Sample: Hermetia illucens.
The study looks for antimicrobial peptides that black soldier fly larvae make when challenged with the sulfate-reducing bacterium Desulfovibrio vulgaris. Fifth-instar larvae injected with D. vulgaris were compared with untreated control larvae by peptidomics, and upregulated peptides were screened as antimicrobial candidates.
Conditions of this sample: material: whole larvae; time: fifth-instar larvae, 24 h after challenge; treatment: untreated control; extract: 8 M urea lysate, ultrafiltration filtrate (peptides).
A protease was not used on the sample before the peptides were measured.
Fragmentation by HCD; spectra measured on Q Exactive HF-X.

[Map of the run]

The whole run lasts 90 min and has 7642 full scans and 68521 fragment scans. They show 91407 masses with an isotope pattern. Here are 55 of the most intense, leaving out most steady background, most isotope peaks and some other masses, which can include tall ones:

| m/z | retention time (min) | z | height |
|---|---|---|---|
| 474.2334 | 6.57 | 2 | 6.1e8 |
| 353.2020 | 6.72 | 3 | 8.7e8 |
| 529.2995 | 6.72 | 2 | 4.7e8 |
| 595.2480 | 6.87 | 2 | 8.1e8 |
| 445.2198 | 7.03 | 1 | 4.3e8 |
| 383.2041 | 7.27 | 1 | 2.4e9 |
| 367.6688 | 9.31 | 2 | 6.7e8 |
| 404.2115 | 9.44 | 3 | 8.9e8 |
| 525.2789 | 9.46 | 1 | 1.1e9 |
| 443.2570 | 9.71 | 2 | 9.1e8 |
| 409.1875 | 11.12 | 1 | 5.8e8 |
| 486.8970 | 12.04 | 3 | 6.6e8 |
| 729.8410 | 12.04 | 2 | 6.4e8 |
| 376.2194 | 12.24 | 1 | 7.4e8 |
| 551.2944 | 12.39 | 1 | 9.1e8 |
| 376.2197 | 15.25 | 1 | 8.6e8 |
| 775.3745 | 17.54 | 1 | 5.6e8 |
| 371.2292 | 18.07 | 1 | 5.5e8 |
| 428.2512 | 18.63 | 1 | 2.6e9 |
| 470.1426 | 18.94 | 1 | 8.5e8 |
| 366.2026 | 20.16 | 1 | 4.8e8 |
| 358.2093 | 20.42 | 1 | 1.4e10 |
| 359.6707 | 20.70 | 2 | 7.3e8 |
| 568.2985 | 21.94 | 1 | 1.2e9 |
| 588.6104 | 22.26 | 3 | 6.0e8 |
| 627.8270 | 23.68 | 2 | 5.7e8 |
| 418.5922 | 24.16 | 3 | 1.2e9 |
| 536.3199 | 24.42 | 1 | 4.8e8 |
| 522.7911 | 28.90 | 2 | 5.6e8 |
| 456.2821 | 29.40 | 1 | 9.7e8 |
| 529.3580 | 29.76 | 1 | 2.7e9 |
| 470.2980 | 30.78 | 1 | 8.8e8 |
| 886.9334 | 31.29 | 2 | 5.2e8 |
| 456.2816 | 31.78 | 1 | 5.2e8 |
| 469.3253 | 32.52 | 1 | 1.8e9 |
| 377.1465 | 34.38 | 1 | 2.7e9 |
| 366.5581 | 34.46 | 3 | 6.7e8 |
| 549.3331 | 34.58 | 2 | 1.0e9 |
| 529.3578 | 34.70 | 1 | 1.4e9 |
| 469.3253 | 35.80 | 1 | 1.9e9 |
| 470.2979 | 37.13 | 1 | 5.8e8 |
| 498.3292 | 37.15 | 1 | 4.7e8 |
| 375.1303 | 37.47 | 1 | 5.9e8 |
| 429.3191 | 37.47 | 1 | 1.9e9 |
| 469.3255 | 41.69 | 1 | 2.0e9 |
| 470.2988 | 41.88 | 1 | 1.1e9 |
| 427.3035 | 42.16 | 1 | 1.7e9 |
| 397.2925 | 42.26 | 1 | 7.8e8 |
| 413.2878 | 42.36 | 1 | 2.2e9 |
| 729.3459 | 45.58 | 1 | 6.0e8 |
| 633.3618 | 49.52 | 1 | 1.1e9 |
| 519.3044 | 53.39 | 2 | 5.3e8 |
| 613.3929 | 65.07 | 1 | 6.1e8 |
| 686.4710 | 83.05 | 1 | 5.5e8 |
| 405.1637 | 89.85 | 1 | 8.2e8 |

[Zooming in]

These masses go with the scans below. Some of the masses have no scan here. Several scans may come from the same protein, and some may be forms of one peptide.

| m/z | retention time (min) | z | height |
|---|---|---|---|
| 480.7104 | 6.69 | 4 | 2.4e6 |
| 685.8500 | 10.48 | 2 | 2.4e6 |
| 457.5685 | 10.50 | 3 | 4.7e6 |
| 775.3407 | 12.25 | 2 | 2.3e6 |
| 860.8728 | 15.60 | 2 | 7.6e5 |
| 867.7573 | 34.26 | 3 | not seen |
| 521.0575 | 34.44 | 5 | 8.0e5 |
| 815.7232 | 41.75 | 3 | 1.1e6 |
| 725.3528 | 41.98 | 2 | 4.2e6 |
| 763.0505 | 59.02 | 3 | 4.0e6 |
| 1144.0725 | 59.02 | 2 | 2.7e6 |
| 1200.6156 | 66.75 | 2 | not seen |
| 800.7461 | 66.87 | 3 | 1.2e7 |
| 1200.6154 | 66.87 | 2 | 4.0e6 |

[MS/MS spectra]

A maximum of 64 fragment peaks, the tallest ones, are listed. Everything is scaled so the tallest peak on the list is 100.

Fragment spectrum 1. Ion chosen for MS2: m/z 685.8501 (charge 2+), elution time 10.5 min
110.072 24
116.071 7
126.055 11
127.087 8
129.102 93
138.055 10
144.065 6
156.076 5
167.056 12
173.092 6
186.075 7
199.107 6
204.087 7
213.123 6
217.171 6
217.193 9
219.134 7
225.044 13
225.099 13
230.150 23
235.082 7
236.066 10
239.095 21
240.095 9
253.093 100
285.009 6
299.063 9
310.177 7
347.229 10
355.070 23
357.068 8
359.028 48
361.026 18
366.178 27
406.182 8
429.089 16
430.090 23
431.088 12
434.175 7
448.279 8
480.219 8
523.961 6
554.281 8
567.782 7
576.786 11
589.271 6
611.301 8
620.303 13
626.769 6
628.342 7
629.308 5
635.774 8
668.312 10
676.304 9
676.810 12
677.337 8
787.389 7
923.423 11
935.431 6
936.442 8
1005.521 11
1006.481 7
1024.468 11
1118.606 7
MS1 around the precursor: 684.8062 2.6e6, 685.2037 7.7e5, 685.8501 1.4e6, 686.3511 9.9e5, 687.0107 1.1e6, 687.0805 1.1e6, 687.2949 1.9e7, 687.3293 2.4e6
Suggested sequence: DHINKDAETKSL, 99%
Labelled peaks:
219.13	y2+
347.23	y3+
448.28	y4+
1005.52	y9+
1118.61	y10+
628.34	y11++
253.09	b2+
366.18	b3+
480.22	b4+
923.42	b8+
1024.47	b9+
576.79	b10++
620.30	b11++
235.08	b2-H2O+
567.78	b10-H2O++
611.30	b11-H2O++
225.10	a2+
677.34	parent-NH3++
110.07	imm. H

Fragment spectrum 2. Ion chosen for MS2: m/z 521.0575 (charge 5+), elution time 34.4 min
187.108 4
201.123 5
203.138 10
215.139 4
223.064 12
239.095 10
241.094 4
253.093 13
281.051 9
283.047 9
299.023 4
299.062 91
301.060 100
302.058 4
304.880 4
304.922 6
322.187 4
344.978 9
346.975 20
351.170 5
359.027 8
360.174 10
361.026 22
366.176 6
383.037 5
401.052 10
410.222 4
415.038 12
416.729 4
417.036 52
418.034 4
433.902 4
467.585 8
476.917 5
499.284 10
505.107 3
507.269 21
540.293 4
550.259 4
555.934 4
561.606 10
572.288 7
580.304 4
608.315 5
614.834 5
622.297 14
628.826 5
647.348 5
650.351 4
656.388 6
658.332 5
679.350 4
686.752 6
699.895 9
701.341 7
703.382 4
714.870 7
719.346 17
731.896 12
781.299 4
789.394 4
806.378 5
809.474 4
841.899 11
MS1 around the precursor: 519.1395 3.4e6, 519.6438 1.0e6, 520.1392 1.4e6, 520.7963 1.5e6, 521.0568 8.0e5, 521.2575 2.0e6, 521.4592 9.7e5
Suggested sequence: DHINKDAETKSLTNDISPDGQFR, 90%
Labelled peaks:
322.19	y2+
507.27	y4+
622.30	y5+
719.35	y6+
360.17	y6++
806.38	y7+
789.39	y14++
253.09	b2+
366.18	b3+
608.32	b5+
841.90	b15++
561.61	b15+++
701.34	y6-H2O+
351.17	y6-H2O++

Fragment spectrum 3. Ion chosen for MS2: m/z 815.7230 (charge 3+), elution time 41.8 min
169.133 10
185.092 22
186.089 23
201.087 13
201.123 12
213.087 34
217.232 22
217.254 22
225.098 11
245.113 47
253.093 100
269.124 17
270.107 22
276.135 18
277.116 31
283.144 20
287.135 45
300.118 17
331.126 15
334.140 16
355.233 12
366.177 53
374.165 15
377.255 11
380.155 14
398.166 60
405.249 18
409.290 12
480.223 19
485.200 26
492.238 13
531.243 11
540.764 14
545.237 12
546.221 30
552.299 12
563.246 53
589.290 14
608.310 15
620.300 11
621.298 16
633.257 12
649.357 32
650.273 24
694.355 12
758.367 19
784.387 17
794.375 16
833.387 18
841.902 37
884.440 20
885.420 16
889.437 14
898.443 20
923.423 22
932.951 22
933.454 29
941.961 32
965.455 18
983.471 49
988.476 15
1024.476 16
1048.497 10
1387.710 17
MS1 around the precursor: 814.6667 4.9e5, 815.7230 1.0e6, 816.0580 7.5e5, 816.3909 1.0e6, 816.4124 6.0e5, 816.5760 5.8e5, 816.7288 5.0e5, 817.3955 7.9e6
Compared with scan 2, the neutral mass is about 156.10 Da lighter. Shared peaks include that scan's b2+, b3+, b5+ and b15++. Shifted by that mass: scan 2's y6+ to 563.25 (y5+ here), y7+ to 650.27 (y6+ here).
Suggested sequence: DHINKDAETKSLTNDISPDGQF, 99%
Labelled peaks:
563.25	y5+
650.27	y6+
983.47	y18++
253.09	b2+
366.18	b3+
480.22	b4+
608.31	b5+
794.38	b7+
923.42	b8+
1024.48	b9+
620.30	b11++
784.39	b14++
841.90	b15++
898.44	b16++
941.96	b17++
276.14	y2-H2O+
277.12	y2-NH3+
334.14	y3-NH3+
545.24	y5-H2O+
546.22	y5-NH3+
633.26	y6-NH3+
833.39	b15-NH3++
889.44	b16-H2O++
932.95	b17-H2O++
933.45	b17-NH3++
225.10	a2+
185.09	int SP
186.09	int GQ
201.09	int AE
201.12	int SL
213.09	int PD
270.11	int PDG
300.12	int SPD
331.13	int TND
398.17	int PDGQ

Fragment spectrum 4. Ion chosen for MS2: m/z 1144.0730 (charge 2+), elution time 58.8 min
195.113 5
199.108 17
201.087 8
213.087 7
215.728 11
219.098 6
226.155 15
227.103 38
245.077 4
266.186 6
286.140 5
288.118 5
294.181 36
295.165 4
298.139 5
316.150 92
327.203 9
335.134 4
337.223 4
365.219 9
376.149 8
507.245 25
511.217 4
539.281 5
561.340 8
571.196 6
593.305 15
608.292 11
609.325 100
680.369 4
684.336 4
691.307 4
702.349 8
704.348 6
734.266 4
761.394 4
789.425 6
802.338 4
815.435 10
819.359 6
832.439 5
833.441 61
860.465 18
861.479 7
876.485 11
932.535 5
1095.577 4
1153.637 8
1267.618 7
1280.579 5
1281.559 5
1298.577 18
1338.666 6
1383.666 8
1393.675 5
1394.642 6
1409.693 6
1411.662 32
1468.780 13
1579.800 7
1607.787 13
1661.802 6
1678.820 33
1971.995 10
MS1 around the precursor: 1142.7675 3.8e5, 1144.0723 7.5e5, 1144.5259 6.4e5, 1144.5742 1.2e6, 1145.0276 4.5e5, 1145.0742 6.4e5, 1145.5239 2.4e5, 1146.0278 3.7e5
Suggested sequence: VADANGYQPTGSHIPVAPPVPEA, 90%
Labelled peaks:
219.10	y2+
316.15	y3+
609.33	y6+
876.49	y9+
1468.78	y15+
286.14	b3+
691.31	b7+
819.36	b8+
1298.58	b13+
1411.66	b14+
1607.79	b16+
1678.82	b17+
1972.00	b20+
201.09	y2-H2O+
298.14	y3-H2O+
1579.80	y16-NH3+
511.22	b6-NH3+
802.34	b8-NH3+
1281.56	b13-NH3+
1394.64	b14-NH3+
1661.80	b17-NH3+
1383.67	a14+
195.11	int PP
199.11	int PT
227.10	int PE
294.18	int PPV
335.13	int NGY
365.22	int PVAP
561.34	int PVAPPV
593.31	int PTGSHI

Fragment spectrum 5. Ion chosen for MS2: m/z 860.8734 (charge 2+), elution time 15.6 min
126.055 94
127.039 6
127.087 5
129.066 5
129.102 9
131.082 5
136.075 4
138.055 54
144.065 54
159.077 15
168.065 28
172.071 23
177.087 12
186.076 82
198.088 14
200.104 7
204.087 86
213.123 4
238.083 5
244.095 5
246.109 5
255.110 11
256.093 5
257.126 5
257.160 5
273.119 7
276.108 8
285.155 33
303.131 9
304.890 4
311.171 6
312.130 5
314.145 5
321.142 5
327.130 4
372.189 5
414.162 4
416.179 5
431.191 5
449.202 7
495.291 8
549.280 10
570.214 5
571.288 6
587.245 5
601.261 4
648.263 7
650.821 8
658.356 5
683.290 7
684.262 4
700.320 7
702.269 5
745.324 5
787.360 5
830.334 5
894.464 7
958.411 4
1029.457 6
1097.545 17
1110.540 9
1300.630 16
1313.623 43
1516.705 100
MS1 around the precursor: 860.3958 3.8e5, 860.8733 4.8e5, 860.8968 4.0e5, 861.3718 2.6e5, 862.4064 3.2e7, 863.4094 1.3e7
Suggested sequence: NGISAQESGNADGAQGSAS, 99%
Labelled peaks:
177.09	y2+
321.14	y4+
449.20	y5+
172.07	b2+
285.16	b3+
372.19	b4+
571.29	b6+
700.32	b7+
787.36	b8+
958.41	b10+
1029.46	b11+
159.08	y2-H2O+
246.11	y3-H2O+
303.13	y4-H2O+
431.19	y5-H2O+
745.32	y9-H2O+
683.29	b7-NH3+
257.16	a3+

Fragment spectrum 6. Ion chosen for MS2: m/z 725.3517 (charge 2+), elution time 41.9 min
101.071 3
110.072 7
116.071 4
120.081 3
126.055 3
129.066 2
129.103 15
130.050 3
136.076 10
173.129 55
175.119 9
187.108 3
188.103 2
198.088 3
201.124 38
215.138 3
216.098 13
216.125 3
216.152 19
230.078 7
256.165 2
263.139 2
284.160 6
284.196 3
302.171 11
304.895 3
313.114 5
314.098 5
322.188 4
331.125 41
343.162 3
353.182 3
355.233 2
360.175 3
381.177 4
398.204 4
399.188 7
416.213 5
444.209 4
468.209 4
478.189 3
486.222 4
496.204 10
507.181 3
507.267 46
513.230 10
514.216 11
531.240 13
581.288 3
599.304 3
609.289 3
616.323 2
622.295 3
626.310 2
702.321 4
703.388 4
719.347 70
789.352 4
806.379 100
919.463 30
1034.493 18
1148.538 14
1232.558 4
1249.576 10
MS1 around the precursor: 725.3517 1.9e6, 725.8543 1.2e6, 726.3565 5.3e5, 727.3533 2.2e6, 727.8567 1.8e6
Against scan 2, this peptide measures about 1151.56 Da lighter. Shared peaks include that scan's y2+, y4+, y5+, y6+, y6++ and y7+.
Suggested sequence: SLTNDISPDGQFR, 99%
Labelled peaks:
175.12	y1+
322.19	y2+
507.27	y4+
622.30	y5+
719.35	y6+
360.18	y6++
806.38	y7+
919.46	y8+
1034.49	y9+
1148.54	y10+
1249.58	y11+
201.12	b2+
302.17	b3+
416.21	b4+
531.24	b5+
702.32	y6-NH3+
789.35	y7-NH3+
1232.56	y11-NH3+
284.16	b3-H2O+
398.20	b4-H2O+
399.19	b4-NH3+
513.23	b5-H2O+
514.22	b5-NH3+
626.31	b6-H2O+
173.13	a2+
188.10	int TN-CO
198.09	int TN-H2O
215.14	int LT
216.10	int TN
230.08	int ND
313.11	int TND-H2O
331.13	int TND
343.16	int NDI
444.21	int LTND
101.07	imm. Q
120.08	imm. F

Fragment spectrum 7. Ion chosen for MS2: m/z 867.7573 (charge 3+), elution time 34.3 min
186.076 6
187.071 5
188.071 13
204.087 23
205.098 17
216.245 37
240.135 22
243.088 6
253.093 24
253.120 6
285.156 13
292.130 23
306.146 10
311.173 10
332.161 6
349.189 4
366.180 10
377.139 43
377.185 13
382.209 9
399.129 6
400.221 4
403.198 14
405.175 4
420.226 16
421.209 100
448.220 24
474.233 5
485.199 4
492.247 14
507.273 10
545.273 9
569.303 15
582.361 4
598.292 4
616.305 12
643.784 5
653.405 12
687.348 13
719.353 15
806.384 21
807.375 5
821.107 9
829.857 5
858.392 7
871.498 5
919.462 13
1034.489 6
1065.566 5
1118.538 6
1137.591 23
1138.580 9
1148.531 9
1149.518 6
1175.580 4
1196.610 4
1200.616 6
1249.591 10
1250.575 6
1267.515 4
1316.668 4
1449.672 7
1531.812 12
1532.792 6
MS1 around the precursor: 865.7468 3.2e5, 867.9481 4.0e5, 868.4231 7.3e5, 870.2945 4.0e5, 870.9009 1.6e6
The same neutral mass as scan 2, in a different charge state and at about the same time. Shared peaks include that scan's b2+, b3+, y4+, y6+ and y7+.
Suggested sequence: DHINKDAETKSLTNDISPDGQFR, 90%
Labelled peaks:
507.27	y4+
719.35	y6+
806.38	y7+
919.46	y8+
1034.49	y9+
1148.53	y10+
1249.59	y11+
1449.67	y13+
1118.54	y20++
253.09	b2+
366.18	b3+

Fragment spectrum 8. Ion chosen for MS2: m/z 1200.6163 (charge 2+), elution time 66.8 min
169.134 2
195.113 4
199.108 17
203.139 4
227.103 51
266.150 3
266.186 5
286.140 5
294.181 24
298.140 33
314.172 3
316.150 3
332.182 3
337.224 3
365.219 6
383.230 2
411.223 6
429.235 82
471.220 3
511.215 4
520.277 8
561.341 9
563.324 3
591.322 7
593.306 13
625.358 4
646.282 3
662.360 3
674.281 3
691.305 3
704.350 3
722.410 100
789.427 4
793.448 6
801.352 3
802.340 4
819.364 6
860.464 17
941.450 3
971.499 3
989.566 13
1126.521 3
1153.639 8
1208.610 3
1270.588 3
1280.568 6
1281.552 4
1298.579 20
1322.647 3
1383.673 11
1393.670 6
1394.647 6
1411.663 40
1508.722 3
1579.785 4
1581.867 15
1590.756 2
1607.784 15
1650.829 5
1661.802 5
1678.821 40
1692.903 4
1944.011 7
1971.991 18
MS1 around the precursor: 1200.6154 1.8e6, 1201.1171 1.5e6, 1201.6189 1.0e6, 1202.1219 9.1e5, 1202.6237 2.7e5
Against scan 4, this peptide measures about 113.09 Da heavier. Recurring here: that scan's b3+, b7+, b8+, b13+, b14+, b16+, b17+ and b20+. Moved by the same mass: scan 4's y2+ to 332.18 (y3+ here), y3+ to 429.24 (y4+ here), y6+ to 722.41 (y7+ here), y9+ to 989.57 (y10+ here), y15+ to 1581.87 (y16+ here).
Suggested sequence: VADANGYQPTGSHIPVAPPVPEAI, 99%
Labelled peaks:
203.14	y2+
332.18	y3+
429.24	y4+
625.36	y6+
722.41	y7+
793.45	y8+
989.57	y10+
1581.87	y16+
286.14	b3+
471.22	b5+
691.31	b7+
819.36	b8+
1298.58	b13+
1411.66	b14+
1508.72	b15+
1607.78	b16+
1678.82	b17+
1971.99	b20+
314.17	y3-H2O+
411.22	y4-H2O+
1692.90	y17-NH3+
511.22	b6-NH3+
674.28	b7-NH3+
801.35	b8-H2O+
802.34	b8-NH3+
1280.57	b13-H2O+
1281.55	b13-NH3+
1394.65	b14-NH3+
1590.76	b16-NH3+
1661.80	b17-NH3+
1270.59	a13+
1383.67	a14+
1579.79	a16+
1650.83	a17+
1944.01	a20+
195.11	int PP
199.11	int PT
227.10	int PE
266.15	int APP
294.18	int PPV
298.14	int PEA
365.22	int PVAP
520.28	int PPVPE
561.34	int PVAPPV
593.31	int PTGSHI

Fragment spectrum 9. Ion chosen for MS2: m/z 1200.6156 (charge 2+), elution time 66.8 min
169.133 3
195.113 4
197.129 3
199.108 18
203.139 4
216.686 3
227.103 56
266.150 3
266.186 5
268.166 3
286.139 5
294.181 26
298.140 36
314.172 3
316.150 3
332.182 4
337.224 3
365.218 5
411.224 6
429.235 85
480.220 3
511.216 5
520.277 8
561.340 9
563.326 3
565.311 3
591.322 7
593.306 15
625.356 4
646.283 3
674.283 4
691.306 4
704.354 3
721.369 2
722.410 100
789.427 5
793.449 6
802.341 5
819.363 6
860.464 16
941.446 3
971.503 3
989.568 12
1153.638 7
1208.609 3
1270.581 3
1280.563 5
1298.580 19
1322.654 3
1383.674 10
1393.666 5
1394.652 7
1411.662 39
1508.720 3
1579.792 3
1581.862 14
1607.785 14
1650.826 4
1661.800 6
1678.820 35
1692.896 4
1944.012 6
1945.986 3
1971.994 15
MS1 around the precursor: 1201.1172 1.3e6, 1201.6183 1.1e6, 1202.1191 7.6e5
The same precursor as scan 8 and at about the same time. Shared peaks include that scan's y2+, y3+, y4+, y6+, y7+, y8+, y10+ and y16+.
Suggested sequence: VADANGYQPTGSHIPVAPPVPEAI, 99%
Labelled peaks:
203.14	y2+
332.18	y3+
429.24	y4+
625.36	y6+
722.41	y7+
793.45	y8+
989.57	y10+
1581.86	y16+
286.14	b3+
691.31	b7+
819.36	b8+
1298.58	b13+
1411.66	b14+
1508.72	b15+
1607.79	b16+
1678.82	b17+
1971.99	b20+
314.17	y3-H2O+
411.22	y4-H2O+
1692.90	y17-NH3+
511.22	b6-NH3+
674.28	b7-NH3+
802.34	b8-NH3+
1280.56	b13-H2O+
1661.80	b17-NH3+
1270.58	a13+
1383.67	a14+
1579.79	a16+
1650.83	a17+
1944.01	a20+
169.13	int PV-CO
195.11	int PP
197.13	int PV
199.11	int PT
227.10	int PE
266.15	int APP
268.17	int PVA
294.18	int PPV
298.14	int PEA
365.22	int PVAP
480.22	int PTGSH
520.28	int PPVPE
561.34	int PVAPPV
593.31	int PTGSHI

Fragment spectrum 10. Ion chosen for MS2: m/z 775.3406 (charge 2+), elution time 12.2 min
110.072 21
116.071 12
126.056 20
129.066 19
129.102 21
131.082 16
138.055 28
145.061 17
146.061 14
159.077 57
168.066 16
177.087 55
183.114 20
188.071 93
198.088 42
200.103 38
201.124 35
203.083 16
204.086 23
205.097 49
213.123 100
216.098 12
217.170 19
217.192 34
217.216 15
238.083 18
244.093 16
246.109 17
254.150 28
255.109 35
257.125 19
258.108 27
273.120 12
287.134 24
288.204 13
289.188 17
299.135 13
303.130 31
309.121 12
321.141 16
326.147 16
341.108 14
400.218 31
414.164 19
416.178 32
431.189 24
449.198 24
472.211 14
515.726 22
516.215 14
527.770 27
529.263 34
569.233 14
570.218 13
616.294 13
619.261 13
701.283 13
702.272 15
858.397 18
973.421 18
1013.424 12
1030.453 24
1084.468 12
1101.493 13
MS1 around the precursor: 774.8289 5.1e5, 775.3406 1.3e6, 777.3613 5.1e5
Compared with scan 5, this peptide measures about 171.07 Da lighter. Recurring here: that scan's y2+, y4+ and y5+. Moved by the same mass: that scan's b4+ to 201.12 (b2+ here), b6+ to 400.22 (b4+ here), b7+ to 529.26 (b5+ here), b8+ to 616.29 (b6+ here), b11+ to 858.40 (b9+ here).
Suggested sequence: ISAQESGNADGAQGSAS, 99%
Labelled peaks:
177.09	y2+
321.14	y4+
449.20	y5+
201.12	b2+
400.22	b4+
529.26	b5+
616.29	b6+
858.40	b9+
973.42	b10+
1030.45	b11+
1101.49	b12+
159.08	y2-H2O+
246.11	y3-H2O+
303.13	y4-H2O+
431.19	y5-H2O+
183.11	b2-H2O+
254.15	b3-H2O+
1013.42	b11-NH3+
198.09	int GSA-H2O
216.10	int GSA
244.09	int ADG
255.11	int QGS-H2O
257.13	int GAQ
273.12	int QGS
287.13	int SAQ
416.18	int SAQE

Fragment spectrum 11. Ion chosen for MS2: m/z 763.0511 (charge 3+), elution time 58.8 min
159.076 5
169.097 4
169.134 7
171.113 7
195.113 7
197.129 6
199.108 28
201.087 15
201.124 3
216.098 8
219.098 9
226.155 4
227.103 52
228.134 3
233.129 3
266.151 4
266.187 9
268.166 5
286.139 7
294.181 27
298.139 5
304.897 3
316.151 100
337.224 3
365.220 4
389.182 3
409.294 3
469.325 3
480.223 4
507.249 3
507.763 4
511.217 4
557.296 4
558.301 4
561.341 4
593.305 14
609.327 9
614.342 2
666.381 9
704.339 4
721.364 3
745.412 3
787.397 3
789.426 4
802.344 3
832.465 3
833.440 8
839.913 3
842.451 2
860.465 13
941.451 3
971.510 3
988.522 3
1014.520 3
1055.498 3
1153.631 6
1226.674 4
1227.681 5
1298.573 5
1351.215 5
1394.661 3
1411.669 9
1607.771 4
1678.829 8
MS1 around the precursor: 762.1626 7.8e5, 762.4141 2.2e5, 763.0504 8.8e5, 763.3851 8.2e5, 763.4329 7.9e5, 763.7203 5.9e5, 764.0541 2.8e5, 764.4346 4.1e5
Same neutral mass as scan 4, in a different charge state and at about the same time. The peaks in common include that scan's b3+, b13+, b14+, b16+, b17+, y2+, y3+ and y6+.
Suggested sequence: VADANGYQPTGSHIPVAPPVPEA, 90%
Labelled peaks:
219.10	y2+
316.15	y3+
609.33	y6+
171.11	b2+
286.14	b3+
1298.57	b13+
1411.67	b14+
1607.77	b16+
1678.83	b17+
839.91	b17++
201.09	y2-H2O+
298.14	y3-H2O+
511.22	b6-NH3+
802.34	b8-NH3+
266.15	int APP
268.17	int PVA
294.18	int PPV
365.22	int PVAP
389.18	int YQP
480.22	int PTGSH
561.34	int PVAPPV
593.31	int PTGSHI

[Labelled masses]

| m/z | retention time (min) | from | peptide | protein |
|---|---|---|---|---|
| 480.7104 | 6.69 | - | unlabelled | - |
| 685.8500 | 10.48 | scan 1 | DHINKDAETKSL | Uncharacterized protein (A0A7R8UKM0) |
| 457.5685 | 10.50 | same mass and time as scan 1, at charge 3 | DHINKDAETKSL | Uncharacterized protein (A0A7R8UKM0) |
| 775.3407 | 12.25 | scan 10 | ISAQESGNADGAQGSAS | Uncharacterized protein (A0A7R8UKM0) |
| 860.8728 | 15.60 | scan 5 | NGISAQESGNADGAQGSAS | Uncharacterized protein (A0A7R8UKM0) |
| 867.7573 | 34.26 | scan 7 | DHINKDAETKSLTNDISPDGQFR | Uncharacterized protein (A0A7R8UKM0) |
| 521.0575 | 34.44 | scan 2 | DHINKDAETKSLTNDISPDGQFR | Uncharacterized protein (A0A7R8UKM0) |
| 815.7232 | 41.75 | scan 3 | DHINKDAETKSLTNDISPDGQF | Uncharacterized protein (A0A7R8UKM0) |
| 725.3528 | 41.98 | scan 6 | SLTNDISPDGQFR | Uncharacterized protein (A0A7R8UKM0) |
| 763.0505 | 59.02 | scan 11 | VADANGYQPTGSHIPVAPPVPEA | Uncharacterized protein (A0A7R8UKM0) |
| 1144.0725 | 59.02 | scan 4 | VADANGYQPTGSHIPVAPPVPEA | Uncharacterized protein (A0A7R8UKM0) |
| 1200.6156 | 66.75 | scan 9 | VADANGYQPTGSHIPVAPPVPEAI | Uncharacterized protein (A0A7R8UKM0) |
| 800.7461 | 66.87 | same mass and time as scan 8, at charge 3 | VADANGYQPTGSHIPVAPPVPEAI | Uncharacterized protein (A0A7R8UKM0) |
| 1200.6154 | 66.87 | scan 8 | VADANGYQPTGSHIPVAPPVPEAI | Uncharacterized protein (A0A7R8UKM0) |

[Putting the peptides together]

- Scans 1, 2, 3, 4, 5, 6, 7, 8, 9, 10 and 11: 8 peptides of Uncharacterized protein (HERILL_LOCUS5470, A0A7R8UKM0). These scans cover residues 17-39, 46-64 and 78-101 of its 121 residues.